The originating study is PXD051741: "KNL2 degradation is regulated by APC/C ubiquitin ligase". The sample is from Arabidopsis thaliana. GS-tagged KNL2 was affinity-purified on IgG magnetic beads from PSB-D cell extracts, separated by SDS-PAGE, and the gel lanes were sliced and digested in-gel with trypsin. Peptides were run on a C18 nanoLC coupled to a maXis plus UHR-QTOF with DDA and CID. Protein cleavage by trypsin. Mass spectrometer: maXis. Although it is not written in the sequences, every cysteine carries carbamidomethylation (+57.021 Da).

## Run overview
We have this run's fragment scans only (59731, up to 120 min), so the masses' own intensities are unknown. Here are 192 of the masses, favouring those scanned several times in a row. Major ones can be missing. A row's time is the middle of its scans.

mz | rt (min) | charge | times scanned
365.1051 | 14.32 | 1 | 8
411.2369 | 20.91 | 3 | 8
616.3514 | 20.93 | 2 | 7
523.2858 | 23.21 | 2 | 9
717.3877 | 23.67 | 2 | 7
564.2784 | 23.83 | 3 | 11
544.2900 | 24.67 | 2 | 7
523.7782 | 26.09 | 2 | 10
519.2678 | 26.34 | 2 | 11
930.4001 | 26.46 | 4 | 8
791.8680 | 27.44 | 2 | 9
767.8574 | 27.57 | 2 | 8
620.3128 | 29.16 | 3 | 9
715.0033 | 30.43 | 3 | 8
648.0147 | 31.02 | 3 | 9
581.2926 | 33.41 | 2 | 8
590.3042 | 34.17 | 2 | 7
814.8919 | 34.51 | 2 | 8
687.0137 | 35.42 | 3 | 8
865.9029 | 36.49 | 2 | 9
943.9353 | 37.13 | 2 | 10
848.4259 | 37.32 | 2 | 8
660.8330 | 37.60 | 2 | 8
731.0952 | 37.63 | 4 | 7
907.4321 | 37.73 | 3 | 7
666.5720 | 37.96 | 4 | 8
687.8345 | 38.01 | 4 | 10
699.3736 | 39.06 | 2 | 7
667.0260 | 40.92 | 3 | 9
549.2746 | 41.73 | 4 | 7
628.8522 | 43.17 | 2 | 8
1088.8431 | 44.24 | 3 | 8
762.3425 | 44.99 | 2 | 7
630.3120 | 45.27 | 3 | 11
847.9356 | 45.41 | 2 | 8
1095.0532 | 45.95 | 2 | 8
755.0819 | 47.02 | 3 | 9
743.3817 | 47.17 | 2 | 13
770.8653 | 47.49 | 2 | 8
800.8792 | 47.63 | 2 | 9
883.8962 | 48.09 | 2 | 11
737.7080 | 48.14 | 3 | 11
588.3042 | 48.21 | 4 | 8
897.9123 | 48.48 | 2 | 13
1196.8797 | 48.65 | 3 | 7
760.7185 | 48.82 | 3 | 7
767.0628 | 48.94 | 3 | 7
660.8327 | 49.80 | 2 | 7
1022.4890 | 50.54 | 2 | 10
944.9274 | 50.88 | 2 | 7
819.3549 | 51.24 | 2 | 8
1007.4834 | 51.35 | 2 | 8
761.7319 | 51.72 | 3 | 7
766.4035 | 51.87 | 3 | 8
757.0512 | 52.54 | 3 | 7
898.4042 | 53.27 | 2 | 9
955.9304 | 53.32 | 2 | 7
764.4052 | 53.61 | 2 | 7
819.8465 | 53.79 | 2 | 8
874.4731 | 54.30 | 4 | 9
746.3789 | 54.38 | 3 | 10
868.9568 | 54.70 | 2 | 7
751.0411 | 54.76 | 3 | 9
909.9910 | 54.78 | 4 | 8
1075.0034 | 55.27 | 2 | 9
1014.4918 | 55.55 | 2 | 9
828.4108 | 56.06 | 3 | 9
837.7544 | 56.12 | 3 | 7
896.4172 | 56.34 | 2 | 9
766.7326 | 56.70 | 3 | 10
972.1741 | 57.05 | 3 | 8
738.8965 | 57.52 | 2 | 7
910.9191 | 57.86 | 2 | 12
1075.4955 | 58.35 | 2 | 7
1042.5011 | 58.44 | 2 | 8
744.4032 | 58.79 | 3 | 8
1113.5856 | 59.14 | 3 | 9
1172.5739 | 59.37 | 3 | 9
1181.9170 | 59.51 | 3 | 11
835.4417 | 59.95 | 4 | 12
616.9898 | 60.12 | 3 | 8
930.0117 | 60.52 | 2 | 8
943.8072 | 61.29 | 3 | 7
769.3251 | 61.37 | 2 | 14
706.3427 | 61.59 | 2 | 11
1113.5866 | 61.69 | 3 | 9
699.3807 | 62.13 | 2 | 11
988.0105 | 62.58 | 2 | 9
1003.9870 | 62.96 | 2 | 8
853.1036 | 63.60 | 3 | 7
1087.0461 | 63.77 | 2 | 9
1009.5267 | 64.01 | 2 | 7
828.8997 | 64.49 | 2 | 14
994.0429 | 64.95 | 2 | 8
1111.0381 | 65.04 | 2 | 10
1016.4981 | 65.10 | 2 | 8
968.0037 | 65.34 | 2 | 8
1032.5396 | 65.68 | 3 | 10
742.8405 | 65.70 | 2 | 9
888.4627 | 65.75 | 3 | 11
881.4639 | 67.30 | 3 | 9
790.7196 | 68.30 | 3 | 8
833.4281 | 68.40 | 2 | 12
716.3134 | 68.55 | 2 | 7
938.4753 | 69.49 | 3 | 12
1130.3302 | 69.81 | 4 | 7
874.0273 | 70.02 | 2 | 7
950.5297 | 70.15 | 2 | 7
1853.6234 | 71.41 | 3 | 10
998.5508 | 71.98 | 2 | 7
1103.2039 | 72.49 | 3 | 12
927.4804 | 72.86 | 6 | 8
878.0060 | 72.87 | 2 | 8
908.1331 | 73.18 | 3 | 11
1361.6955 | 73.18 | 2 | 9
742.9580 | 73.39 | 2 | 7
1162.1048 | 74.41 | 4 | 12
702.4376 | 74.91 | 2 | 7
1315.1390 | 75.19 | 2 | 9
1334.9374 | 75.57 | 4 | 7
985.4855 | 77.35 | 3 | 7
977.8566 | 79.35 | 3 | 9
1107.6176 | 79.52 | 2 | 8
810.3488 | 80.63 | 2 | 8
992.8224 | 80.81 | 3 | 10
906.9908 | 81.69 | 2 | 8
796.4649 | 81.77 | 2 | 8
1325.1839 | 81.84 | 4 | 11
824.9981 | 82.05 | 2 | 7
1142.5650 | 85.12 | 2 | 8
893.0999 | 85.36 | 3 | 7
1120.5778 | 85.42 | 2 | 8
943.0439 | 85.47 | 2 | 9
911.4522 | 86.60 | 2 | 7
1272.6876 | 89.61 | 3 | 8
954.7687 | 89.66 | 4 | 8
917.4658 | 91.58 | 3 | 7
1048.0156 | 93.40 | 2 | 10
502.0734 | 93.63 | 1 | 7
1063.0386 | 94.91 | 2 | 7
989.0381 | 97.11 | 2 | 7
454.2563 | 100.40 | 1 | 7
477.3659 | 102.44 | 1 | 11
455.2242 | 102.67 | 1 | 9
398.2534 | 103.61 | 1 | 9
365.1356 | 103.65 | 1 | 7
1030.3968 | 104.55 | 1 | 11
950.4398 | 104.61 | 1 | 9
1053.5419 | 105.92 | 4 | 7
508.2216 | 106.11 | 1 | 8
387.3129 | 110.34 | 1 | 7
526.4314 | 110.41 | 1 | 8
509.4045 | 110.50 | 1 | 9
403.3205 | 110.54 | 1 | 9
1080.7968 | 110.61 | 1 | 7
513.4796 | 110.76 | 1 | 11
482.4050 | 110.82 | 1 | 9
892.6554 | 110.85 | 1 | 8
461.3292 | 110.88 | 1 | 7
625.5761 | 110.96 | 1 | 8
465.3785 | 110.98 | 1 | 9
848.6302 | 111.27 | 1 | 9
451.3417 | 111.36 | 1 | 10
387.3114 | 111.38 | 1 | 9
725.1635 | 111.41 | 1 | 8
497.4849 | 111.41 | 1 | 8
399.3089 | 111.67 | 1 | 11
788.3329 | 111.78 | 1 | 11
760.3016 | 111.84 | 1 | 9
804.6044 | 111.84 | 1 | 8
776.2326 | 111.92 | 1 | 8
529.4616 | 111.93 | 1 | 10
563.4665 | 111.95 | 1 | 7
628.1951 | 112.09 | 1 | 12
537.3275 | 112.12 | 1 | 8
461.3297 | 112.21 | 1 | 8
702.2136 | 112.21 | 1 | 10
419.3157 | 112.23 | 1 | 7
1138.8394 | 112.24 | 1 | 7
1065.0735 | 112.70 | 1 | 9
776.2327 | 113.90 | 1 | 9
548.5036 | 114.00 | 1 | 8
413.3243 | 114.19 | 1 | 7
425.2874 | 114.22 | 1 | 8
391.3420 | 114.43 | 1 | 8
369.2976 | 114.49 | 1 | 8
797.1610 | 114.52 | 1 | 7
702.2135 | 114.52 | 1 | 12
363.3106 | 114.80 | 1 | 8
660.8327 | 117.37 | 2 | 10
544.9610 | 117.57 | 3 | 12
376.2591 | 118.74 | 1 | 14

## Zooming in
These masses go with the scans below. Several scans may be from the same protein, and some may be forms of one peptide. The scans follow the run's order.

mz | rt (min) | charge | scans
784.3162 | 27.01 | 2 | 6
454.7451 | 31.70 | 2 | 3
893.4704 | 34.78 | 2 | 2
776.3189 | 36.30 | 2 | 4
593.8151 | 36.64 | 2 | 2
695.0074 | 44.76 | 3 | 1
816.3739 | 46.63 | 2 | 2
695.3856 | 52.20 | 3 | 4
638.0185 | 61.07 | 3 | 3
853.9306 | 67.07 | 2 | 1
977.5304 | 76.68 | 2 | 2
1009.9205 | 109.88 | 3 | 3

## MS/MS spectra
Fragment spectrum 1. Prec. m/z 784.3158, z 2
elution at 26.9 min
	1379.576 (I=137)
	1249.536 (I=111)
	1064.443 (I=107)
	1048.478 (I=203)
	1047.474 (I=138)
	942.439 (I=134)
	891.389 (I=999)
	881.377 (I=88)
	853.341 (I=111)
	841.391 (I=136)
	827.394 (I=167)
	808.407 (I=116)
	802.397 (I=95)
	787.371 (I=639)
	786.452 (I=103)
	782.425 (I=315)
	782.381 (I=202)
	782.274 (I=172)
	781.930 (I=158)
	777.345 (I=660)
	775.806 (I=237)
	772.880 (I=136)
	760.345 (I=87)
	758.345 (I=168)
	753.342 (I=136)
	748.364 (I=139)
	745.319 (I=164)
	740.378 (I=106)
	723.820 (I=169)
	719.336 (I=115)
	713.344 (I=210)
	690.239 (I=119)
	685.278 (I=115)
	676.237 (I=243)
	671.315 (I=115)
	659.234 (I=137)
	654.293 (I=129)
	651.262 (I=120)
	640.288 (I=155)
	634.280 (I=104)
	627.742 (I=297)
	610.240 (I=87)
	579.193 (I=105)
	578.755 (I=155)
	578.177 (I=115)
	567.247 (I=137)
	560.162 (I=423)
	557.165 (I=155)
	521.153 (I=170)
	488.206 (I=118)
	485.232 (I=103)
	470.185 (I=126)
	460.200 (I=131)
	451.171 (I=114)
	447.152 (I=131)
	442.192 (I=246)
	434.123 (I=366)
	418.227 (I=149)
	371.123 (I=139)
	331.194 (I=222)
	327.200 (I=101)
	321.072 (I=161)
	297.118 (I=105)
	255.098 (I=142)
Possible identities:
  [+42.0106]-M[+15.9949]EDSGVNPM[+15.9949]DSPSK, 0.99
From: Long chain acyl-CoA synthetase 8 (LACS8, Q9SJD4)
Labelled peaks: 331.194: y3 | 418.227: y4 | 777.345: y7 | 891.389: y8 | 1047.474: y10 | 1249.536: y12 | 434.123: b3 | 521.153: b4 | 578.177: b5 | 713.344: y7-CH4SO | 827.394: y8-CH4SO | 255.098: b2-CH4SO | 560.162: b5-H2O | 659.234: b6-H2O | 775.806: p-NH3²⁺ | 447.152: int PM[+15.9949]DS

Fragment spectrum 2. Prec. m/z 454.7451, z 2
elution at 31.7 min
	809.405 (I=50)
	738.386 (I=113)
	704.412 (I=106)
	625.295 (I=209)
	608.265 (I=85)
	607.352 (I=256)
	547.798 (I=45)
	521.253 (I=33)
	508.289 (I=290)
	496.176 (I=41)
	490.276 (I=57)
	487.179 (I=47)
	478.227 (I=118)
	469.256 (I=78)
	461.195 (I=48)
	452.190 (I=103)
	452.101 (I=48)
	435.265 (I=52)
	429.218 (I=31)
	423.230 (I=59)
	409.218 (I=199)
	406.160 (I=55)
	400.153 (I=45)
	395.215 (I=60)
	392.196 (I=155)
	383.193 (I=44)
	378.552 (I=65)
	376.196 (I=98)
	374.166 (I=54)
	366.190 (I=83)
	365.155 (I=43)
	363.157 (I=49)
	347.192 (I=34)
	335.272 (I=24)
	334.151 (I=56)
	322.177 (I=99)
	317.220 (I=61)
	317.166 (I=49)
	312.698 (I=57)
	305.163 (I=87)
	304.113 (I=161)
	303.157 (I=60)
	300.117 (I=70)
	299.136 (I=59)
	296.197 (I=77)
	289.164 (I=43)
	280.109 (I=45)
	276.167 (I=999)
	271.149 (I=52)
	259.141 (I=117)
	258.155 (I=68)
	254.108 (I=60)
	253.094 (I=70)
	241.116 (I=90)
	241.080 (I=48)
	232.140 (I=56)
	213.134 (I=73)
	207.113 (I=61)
Possible identities:
  VAIFSDTR, 0.99
From: Long chain acyl-CoA synthetase 8 (LACS8, Q9SJD4)
Labelled peaks: 276.167: y2 | 478.227: y4 | 625.295: y5 | 738.386: y6 | 809.405: y7 | 258.155: y2-H2O | 259.141: y2-NH3 | 374.166: y3-NH3 | 461.195: y4-NH3 | 608.265: y5-NH3 | 304.113: int SDT
Looks chimeric with: SDPVVSFR [z=2] - 300.117: b3 | 409.218: y3 | 508.289: y4 | 607.352: y5 | 704.412: y6

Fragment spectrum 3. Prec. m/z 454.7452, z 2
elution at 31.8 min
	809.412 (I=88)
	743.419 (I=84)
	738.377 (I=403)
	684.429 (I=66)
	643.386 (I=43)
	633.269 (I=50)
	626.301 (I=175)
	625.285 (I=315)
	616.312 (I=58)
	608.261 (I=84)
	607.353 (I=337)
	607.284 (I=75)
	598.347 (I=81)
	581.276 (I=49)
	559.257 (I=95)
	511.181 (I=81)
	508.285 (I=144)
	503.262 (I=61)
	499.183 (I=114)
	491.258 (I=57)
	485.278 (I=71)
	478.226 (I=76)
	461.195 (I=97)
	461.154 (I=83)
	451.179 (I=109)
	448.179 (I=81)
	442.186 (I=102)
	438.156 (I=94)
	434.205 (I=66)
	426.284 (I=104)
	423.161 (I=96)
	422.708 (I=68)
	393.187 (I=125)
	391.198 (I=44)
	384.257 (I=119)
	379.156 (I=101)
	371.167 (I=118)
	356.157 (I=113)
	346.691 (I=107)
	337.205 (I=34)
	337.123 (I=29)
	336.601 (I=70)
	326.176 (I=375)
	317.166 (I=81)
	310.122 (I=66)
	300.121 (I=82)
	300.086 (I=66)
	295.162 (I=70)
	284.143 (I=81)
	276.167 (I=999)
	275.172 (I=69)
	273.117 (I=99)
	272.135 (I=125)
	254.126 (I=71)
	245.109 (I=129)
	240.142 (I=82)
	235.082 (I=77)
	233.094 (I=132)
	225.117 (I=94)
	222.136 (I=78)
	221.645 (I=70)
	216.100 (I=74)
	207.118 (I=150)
Same precursor as scan 2 and at about the same time. Recurring here: scan 2's y2, y4, y5, y6 and y7.
Possible identities:
  VAIFSDTR, 0.99
From: Long chain acyl-CoA synthetase 8 (LACS8, Q9SJD4)
Labelled peaks: 276.167: y2 | 391.198: y3 | 478.226: y4 | 625.285: y5 | 738.377: y6 | 809.412: y7 | 461.195: y4-NH3 | 607.284: y5-H2O | 608.261: y5-NH3 | 451.179: int FSDT

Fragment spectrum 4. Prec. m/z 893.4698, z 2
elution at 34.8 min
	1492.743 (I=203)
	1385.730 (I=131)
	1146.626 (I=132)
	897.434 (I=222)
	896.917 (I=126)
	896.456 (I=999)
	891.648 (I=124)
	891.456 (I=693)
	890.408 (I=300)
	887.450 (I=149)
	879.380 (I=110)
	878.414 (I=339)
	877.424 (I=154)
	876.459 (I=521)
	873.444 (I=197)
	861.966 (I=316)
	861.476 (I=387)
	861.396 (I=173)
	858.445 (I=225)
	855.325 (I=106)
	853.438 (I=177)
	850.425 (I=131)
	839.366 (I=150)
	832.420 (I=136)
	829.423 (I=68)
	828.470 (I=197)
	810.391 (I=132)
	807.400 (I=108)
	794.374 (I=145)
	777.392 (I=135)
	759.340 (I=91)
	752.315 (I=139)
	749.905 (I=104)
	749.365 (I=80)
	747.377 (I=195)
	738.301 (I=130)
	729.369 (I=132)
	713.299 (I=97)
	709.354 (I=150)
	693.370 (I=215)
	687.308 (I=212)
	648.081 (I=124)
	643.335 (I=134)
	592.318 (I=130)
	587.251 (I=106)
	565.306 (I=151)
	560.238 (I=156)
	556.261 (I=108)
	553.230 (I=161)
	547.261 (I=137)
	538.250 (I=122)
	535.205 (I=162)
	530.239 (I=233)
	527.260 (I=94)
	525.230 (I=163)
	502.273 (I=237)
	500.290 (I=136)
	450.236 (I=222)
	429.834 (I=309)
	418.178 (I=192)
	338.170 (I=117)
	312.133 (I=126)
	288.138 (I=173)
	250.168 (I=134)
Possible identities:
  GVMITHGNLVATAAGVM[+15.9949]K, 0.90
From: Long chain acyl-CoA synthetase 8 (LACS8, Q9SJD4)
Labelled peaks: 450.236: y4 | 592.318: y6 | 693.370: y7 | 1385.730: y14 | 749.905: y15²⁺ | 288.138: b3 | 502.273: b5 | 810.391: b8 | 747.377: y8-NH3 | 565.306: y12-H2O²⁺ | 861.476: p-CH4SO²⁺

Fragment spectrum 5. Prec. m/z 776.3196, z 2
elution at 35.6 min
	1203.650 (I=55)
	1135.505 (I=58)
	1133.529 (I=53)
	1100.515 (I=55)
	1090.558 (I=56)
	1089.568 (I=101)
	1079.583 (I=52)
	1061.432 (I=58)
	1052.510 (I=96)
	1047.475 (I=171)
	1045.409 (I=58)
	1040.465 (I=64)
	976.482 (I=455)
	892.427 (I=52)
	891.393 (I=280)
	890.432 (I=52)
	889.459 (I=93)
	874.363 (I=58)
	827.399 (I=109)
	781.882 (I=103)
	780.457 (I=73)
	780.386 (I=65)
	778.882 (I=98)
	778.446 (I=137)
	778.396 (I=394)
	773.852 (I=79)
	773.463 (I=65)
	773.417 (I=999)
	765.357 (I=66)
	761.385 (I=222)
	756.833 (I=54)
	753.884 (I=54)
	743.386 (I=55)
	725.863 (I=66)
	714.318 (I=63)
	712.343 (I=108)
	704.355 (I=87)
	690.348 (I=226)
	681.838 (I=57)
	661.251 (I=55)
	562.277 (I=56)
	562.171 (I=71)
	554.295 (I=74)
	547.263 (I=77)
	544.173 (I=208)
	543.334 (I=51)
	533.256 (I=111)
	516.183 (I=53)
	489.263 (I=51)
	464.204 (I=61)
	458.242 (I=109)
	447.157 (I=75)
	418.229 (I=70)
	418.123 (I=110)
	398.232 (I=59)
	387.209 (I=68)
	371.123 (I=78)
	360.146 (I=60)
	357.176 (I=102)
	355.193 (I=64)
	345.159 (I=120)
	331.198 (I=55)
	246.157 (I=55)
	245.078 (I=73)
Against scan 1, the neutral mass is about 15.99 Da lighter. Shared peaks include that scan's y3, y4, y8 and y10. Moved by the same mass: scan 1's b3 to 418.123, b5 to 562.171.
Possible identities:
  [+42.0106]-MEDSGVNPM[+15.9949]DSPSK, 0.99
From: Long chain acyl-CoA synthetase 8 (LACS8, Q9SJD4)
Labelled peaks: 331.198: y3 | 418.229: y4 | 533.256: y5 | 891.393: y8 | 1047.475: y10 | 418.123: b3 | 562.171: b5 | 661.251: b6 | 874.363: y8-NH3 | 544.173: b5-H2O

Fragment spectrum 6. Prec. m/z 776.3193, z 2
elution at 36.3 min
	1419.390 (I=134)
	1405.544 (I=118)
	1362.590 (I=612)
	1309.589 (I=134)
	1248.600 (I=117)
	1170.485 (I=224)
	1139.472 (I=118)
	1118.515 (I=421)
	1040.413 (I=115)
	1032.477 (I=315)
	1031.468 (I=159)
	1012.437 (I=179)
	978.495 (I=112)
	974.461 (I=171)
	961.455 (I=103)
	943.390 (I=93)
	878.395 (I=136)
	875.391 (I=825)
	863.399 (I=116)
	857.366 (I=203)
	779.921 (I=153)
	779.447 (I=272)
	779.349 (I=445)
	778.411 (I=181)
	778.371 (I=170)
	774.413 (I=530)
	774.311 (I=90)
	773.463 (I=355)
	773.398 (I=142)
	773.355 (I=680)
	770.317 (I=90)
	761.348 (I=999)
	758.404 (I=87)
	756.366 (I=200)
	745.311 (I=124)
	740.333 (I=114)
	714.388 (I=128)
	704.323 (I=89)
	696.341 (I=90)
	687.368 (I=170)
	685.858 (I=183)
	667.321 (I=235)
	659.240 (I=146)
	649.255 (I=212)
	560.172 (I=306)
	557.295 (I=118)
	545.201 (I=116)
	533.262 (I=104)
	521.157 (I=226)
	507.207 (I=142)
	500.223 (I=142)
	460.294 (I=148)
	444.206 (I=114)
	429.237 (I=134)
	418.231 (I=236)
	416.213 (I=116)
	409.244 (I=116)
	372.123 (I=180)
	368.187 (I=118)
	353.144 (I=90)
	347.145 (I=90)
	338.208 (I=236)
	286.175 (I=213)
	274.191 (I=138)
Relative to scan 1, the neutral mass is about 15.99 Da lighter. Recurring here: that scan's b4 and y4. Moved by the same mass: scan 1's y7 to 761.348, y8 to 875.391, y10 to 1031.468.
Possible identities:
  [+42.0106]-M[+15.9949]EDSGVNPMDSPSK, 0.99
From: Long chain acyl-CoA synthetase 8 (LACS8, Q9SJD4)
Labelled peaks: 418.231: y4 | 533.262: y5 | 761.348: y7 | 875.391: y8 | 974.461: y9 | 1031.468: y10 | 1118.515: y11 | 1362.590: y13 | 521.157: b4 | 1405.544: b13 | 560.172: b5-H2O | 659.240: b6-H2O

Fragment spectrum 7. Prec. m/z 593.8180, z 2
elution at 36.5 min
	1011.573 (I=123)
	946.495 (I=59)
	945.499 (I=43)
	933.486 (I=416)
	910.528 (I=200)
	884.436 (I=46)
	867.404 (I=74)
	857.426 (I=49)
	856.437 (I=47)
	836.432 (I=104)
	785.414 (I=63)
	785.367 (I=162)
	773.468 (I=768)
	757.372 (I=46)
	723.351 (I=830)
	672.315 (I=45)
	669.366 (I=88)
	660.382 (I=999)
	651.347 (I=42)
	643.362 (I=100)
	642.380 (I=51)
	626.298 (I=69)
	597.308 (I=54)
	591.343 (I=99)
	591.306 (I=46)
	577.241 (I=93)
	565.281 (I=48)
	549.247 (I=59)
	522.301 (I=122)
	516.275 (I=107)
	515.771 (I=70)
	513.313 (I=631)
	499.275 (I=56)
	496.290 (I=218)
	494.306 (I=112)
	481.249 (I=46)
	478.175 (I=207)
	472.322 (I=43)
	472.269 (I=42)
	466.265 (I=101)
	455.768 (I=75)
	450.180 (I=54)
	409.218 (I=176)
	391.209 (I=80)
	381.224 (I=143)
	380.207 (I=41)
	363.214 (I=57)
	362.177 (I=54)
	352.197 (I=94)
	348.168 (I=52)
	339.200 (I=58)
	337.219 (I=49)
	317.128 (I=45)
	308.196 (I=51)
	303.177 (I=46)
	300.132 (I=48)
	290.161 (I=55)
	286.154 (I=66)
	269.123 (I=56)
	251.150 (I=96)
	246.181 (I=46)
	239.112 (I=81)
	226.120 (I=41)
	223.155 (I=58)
Possible identities:
  VGPPLPCGYVK, 0.99
From: Long chain acyl-CoA synthetase 8 (LACS8, Q9SJD4)
Labelled peaks: 246.181: y2 | 466.265: y4 | 626.298: y5 | 723.351: y6 | 362.177: y6²⁺ | 836.432: y7 | 933.486: y8 | 515.771: y9²⁺ | 308.196: int PPL | 478.175: int PCGY | 565.281: int PPLPC | 577.241: int PCGYV

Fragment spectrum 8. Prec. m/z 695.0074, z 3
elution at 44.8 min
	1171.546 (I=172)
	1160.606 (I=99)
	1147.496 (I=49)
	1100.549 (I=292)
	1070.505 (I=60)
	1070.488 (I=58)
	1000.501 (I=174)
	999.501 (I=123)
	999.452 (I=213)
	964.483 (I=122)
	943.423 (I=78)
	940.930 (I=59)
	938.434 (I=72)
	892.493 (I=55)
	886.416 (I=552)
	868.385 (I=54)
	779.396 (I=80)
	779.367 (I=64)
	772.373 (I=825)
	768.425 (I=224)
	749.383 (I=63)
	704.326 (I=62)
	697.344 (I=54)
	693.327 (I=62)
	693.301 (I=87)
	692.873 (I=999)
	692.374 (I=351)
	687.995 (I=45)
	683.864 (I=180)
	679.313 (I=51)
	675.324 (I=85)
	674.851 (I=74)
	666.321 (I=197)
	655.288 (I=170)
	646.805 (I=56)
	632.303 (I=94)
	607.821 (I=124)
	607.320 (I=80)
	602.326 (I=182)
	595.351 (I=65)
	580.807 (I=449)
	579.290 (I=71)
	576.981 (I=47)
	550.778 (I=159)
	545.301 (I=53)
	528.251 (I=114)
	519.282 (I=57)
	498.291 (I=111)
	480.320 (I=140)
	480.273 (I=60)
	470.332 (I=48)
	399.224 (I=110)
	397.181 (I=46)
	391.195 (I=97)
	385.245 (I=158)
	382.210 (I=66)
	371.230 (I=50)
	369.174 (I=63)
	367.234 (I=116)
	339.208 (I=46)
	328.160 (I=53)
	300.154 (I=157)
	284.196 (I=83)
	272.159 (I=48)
Possible identities:
  GEIVVGGNSVTAGYFNNQEK, 0.90
From: Long chain acyl-CoA synthetase 8 (LACS8, Q9SJD4)
Labelled peaks: 632.303: y5 | 779.367: y6 | 999.452: y8 | 1070.488: y9 | 1171.546: y10 | 300.154: b3 | 399.224: b4 | 498.291: b5 | 272.159: a3 | 371.230: a4

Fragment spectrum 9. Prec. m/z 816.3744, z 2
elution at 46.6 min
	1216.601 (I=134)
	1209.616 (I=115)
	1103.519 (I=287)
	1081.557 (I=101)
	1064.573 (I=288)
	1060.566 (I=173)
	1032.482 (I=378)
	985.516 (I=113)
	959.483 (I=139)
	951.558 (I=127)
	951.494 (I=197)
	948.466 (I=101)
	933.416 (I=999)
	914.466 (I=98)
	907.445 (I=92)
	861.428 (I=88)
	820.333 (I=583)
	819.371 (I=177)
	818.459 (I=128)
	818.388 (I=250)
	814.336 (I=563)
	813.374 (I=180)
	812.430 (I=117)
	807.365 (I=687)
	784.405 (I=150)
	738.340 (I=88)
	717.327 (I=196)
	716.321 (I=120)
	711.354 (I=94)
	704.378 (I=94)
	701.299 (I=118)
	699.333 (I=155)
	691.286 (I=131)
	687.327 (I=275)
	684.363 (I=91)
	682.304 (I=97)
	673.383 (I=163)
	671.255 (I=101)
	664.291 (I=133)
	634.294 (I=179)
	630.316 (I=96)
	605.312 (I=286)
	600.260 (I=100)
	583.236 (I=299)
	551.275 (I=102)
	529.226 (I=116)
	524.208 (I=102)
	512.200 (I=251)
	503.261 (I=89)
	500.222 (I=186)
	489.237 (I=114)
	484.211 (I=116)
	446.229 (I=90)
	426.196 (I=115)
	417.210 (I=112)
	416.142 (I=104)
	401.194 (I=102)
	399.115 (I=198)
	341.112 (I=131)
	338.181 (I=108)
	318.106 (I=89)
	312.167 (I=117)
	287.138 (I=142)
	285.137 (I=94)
Possible identities:
  QDDGLAVIEEEEER, 0.90
From: Uncharacterized protein At2g23480 (O80464)
Labelled peaks: 691.286: y5 | 820.333: y6 | 933.416: y7 | 1032.482: y8 | 1103.519: y9 | 1216.601: y10 | 416.142: b4 | 529.226: b5 | 600.260: b6 | 699.333: b7 | 287.138: y2-NH3 | 341.112: b3-H2O | 399.115: b4-NH3 | 512.200: b5-NH3 | 583.236: b6-NH3 | 682.304: b7-NH3 | 807.365: p-H2O²⁺

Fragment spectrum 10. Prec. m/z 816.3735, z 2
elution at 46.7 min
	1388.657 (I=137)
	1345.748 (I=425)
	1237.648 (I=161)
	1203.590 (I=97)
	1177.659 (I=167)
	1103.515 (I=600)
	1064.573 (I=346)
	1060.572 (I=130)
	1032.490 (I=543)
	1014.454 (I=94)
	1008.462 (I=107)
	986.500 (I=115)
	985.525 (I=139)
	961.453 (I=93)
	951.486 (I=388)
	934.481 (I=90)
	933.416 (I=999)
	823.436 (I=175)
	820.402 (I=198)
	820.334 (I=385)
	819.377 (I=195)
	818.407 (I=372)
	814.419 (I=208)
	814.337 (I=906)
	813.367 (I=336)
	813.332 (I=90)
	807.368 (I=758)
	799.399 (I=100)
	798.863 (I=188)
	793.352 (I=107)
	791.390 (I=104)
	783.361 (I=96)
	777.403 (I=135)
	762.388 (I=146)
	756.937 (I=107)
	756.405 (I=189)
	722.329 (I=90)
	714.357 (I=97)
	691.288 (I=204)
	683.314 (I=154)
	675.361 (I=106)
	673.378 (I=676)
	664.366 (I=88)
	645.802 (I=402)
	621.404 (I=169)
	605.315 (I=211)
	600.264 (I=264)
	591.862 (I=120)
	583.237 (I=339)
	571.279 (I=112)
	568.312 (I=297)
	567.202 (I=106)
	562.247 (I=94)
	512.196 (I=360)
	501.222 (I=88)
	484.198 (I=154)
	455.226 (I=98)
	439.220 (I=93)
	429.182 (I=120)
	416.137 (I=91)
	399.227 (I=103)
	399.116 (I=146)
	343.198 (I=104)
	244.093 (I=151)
The same precursor as scan 9 and at about the same time. The peaks in common include that scan's b4, b6, y5, y6, y7, y8 and y9.
Possible identities:
  QDDGLAVIEEEEER, 0.99
From: Uncharacterized protein At2g23480 (O80464)
Labelled peaks: 562.247: y4 | 691.288: y5 | 820.334: y6 | 933.416: y7 | 1032.490: y8 | 1103.515: y9 | 1388.657: y12 | 244.093: b2 | 416.137: b4 | 600.264: b6 | 399.116: b4-NH3 | 512.196: b5-NH3 | 583.237: b6-NH3 | 807.368: p-H2O²⁺ | 501.222: int IEEE

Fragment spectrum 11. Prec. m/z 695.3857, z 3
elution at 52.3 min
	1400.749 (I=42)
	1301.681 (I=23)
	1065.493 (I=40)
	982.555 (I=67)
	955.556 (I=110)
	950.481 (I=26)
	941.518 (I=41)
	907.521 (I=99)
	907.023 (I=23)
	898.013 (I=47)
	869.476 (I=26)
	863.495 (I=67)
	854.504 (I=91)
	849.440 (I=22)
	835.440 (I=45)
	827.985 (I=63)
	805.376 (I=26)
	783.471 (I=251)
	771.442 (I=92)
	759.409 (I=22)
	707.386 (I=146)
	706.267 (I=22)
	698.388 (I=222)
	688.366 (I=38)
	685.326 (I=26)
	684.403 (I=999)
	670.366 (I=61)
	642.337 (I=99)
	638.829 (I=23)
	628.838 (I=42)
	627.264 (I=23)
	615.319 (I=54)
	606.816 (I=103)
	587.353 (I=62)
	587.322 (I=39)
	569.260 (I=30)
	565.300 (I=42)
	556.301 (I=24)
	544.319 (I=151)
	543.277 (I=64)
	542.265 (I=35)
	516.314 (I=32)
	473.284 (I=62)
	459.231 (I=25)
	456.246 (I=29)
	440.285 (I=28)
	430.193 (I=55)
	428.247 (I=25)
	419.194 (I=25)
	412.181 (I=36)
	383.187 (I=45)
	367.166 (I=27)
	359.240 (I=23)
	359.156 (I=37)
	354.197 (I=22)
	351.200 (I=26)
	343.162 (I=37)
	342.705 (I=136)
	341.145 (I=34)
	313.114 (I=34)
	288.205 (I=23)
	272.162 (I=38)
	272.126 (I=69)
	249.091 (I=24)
Possible identities:
  GDVSALKPTIM[+15.9949]TAVPAILDR, 0.99
From: Long chain acyl-CoA synthetase 8 (LACS8, Q9SJD4)
Labelled peaks: 516.314: y4 | 587.353: y5 | 684.403: y6 | 342.705: y6²⁺ | 783.471: y7 | 854.504: y8 | 955.556: y9 | 707.386: y13²⁺ | 771.442: y14²⁺ | 827.985: y15²⁺ | 863.495: y16²⁺ | 907.023: y17²⁺ | 272.126: b3 | 359.156: b4 | 430.193: b5 | 543.277: b6 | 869.476: b9 | 982.555: b10 | 565.300: b11²⁺ | 1301.681: b13 | 1400.749: b14 | 898.013: b18²⁺ | 698.388: y13-H2O²⁺ | 341.145: b4-H2O | 412.181: b5-H2O | 556.301: b11-H2O²⁺ | 606.816: b12-H2O²⁺ | 642.337: b13-H2O²⁺ | 249.091: int M[+15.9949]T | 272.162: int SAL | 419.194: int M[+15.9949]TAV | 440.285: int LKPT | 459.231: int PTIM[+15.9949]
Looks chimeric with: VENLYEGPLDDQYANAIR [z=3] - 288.205: y2 | 343.162: b3 | 359.240: y3 | 456.246: b4 | 473.284: y4 | 544.319: y5 | 805.376: b7 | 835.440: y7 | 1065.493: y9

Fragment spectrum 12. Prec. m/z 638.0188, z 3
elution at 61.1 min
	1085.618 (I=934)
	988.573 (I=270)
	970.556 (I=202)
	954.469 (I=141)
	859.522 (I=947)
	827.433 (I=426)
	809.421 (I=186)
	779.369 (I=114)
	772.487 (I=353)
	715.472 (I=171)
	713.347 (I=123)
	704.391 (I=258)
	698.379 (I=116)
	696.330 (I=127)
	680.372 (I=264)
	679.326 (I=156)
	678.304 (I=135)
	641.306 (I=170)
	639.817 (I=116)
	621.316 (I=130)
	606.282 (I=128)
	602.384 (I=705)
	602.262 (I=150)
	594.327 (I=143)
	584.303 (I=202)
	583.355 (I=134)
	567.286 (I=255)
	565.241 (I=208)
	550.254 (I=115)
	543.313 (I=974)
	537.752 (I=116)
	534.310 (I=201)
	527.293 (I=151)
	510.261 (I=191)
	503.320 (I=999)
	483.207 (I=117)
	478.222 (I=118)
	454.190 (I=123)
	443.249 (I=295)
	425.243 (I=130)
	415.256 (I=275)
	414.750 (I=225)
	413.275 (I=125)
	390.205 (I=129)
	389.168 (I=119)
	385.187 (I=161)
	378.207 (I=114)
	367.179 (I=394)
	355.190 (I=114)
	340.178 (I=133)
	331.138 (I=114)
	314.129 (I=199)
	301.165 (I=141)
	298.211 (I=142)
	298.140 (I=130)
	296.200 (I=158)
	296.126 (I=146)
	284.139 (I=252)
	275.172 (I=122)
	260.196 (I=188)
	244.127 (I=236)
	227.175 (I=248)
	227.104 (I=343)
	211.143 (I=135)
Possible identities:
  LLSEPWTPESGLVTAALK, 0.99
From: Long chain acyl-CoA synthetase 8 (LACS8, Q9SJD4)
Labelled peaks: 260.196: y2 | 503.320: y5 | 602.384: y6 | 715.472: y7 | 772.487: y8 | 859.522: y9 | 988.573: y10 | 1085.618: y11 | 543.313: y11²⁺ | 227.175: b2 | 443.249: b4 | 827.433: b7 | 970.556: y10-H2O | 534.310: y11-H2O²⁺ | 296.200: b3-H2O | 425.243: b4-H2O | 809.421: b7-H2O | 415.256: a4 | 227.104: int EP | 244.127: int TAA | 284.139: int PW | 385.187: int PWT

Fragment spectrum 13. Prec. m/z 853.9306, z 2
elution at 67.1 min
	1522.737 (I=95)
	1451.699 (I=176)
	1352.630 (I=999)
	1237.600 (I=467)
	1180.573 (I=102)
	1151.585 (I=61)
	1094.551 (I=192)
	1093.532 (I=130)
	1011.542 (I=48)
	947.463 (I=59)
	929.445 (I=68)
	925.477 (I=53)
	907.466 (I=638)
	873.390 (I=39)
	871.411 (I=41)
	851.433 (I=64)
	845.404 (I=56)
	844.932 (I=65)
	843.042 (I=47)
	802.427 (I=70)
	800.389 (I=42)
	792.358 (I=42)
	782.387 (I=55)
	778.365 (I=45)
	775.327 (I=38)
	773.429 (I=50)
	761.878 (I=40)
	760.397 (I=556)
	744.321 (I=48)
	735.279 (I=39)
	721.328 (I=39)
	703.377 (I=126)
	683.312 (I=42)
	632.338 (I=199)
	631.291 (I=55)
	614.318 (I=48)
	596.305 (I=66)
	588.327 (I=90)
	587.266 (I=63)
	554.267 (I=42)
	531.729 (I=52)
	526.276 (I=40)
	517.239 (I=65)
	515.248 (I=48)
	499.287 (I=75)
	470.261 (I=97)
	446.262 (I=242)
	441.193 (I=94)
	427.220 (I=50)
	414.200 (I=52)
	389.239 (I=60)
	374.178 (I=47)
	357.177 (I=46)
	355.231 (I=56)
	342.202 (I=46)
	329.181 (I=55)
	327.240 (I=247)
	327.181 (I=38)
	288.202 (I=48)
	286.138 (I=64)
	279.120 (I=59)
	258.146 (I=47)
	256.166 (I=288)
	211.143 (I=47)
Possible identities:
  LAAVDGSWFGAWGLEK, 0.99
From: Long chain acyl-CoA synthetase 8 (LACS8, Q9SJD4)
Labelled peaks: 389.239: y3 | 446.262: y4 | 632.338: y5 | 703.377: y6 | 760.397: y7 | 907.466: y8 | 1093.532: y9 | 1180.573: y10 | 1237.600: y11 | 1352.630: y12 | 1451.699: y13 | 1522.737: y14 | 761.878: y14²⁺ | 256.166: b3 | 355.231: b4 | 470.261: b5 | 614.318: b7 | 800.389: b8 | 947.463: b9 | 258.146: y2-H2O | 596.305: b7-H2O | 782.387: b8-H2O | 929.445: b9-H2O | 327.240: a4 | 844.932: p-H2O²⁺ | 845.404: p-NH3²⁺ | 286.138: int AVD | 357.177: int AAVD

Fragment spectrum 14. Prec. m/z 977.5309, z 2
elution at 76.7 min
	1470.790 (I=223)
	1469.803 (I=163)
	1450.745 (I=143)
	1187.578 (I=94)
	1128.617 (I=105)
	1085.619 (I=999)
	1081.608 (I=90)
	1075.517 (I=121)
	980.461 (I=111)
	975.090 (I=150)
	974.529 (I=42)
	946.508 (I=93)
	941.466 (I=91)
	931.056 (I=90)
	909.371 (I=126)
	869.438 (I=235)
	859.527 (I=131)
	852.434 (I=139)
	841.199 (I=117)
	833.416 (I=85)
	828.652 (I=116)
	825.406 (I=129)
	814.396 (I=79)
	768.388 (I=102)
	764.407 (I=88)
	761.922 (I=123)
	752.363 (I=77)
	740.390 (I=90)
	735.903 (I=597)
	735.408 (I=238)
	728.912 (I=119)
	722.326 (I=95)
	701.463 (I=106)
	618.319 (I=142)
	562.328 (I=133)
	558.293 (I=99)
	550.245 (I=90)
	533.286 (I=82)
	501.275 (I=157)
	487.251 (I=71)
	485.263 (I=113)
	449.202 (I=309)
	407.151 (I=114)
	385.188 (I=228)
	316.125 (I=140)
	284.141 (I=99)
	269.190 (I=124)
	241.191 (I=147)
Possible identities:
  [+42.0106]-LLSEPWTPESGLVTAALK, 0.40
From: Long chain acyl-CoA synthetase 8 (LACS8, Q9SJD4), if the peptide is right
Labelled peaks: 859.527: y9 | 1085.619: y11 | 1469.803: y14 | 735.408: y14²⁺ | 269.190: b2 | 485.263: b4 | 768.388: b6 | 869.438: b7 | 241.191: a2 | 385.188: int PWT

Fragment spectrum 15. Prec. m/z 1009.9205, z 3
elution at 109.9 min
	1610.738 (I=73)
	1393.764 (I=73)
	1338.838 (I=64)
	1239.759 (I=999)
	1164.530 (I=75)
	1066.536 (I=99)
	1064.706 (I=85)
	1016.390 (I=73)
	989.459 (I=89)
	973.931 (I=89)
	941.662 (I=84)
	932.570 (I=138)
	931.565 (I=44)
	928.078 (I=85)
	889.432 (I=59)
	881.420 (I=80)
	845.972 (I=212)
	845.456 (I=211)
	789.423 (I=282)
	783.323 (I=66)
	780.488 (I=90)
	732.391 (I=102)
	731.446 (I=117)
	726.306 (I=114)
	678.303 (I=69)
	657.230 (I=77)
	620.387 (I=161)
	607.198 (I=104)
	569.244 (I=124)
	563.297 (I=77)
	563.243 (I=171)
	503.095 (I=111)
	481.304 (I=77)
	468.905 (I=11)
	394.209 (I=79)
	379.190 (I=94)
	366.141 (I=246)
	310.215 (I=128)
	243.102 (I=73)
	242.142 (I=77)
Possible identities:
  GSDFGVYGIIGGGIVALLVPVLLSVVLNGTK, 0.60
From: Long chain acyl-CoA synthetase 8 (LACS8, Q9SJD4), if the peptide is right
Labelled peaks: 1239.759: y12 | 620.387: y12²⁺ | 1338.838: y13 | 563.243: b6 | 726.306: b7 | 783.323: b8 | 1066.536: b11

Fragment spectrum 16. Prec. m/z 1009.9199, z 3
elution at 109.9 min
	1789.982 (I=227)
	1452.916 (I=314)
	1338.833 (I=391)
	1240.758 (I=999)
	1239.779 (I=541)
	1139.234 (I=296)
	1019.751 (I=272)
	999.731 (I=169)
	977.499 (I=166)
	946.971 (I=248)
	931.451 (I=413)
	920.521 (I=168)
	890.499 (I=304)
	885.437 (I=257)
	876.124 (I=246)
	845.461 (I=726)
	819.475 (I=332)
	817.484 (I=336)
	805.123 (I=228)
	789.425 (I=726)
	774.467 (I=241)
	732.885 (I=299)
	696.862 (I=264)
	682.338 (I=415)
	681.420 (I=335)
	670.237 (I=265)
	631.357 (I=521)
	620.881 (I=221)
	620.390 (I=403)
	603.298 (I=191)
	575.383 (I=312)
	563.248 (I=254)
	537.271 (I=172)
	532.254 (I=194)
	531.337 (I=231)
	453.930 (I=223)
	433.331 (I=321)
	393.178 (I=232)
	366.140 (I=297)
Possible identities:
  GSDFGVYGIIGGGIVALLVPVLLSVVLNGTK, 0.60
From: Long chain acyl-CoA synthetase 8 (LACS8, Q9SJD4), if the peptide is right
Labelled peaks: 817.484: y8 | 1239.779: y12 | 620.390: y12²⁺ | 1338.833: y13 | 563.248: b6

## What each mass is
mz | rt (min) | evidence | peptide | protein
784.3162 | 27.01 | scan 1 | [+42.0106]-M[+15.9949]EDSGVNPM[+15.9949]DSPSK | LACS8
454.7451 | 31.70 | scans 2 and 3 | VAIFSDTR | LACS8
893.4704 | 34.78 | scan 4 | GVMITHGNLVATAAGVM[+15.9949]K | LACS8
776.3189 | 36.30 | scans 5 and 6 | [+42.0106]-M[+15.9949]EDSGVNPMDSPSK | LACS8
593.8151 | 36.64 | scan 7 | VGPPLPCGYVK | LACS8
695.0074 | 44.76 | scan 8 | GEIVVGGNSVTAGYFNNQEK | LACS8
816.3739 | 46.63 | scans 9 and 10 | QDDGLAVIEEEEER | Uncharacterized protein At2g23480 (O80464)
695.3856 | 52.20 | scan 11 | GDVSALKPTIM[+15.9949]TAVPAILDR | LACS8
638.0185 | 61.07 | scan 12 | LLSEPWTPESGLVTAALK | LACS8
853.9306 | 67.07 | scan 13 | LAAVDGSWFGAWGLEK | LACS8
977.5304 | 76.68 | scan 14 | [+42.0106]-LLSEPWTPESGLVTAALK (only a guess) | LACS8, if the peptide is right
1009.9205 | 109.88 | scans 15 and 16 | GSDFGVYGIIGGGIVALLVPVLLSVVLNGTK (uncertain) | LACS8, if the peptide is right

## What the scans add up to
- Scans 1, 2, 3, 4, 5, 6, 7, 8, 11, 12 and 13: 8 peptides of Long chain acyl-CoA synthetase 8 (LACS8, Q9SJD4). These scans cover residues 1-14, 157-164, 291-308, 365-384, 412-427, 498-508, 527-546 and 684-701 of its 720 residues. Scans 14, 15 and 16 may belong here too.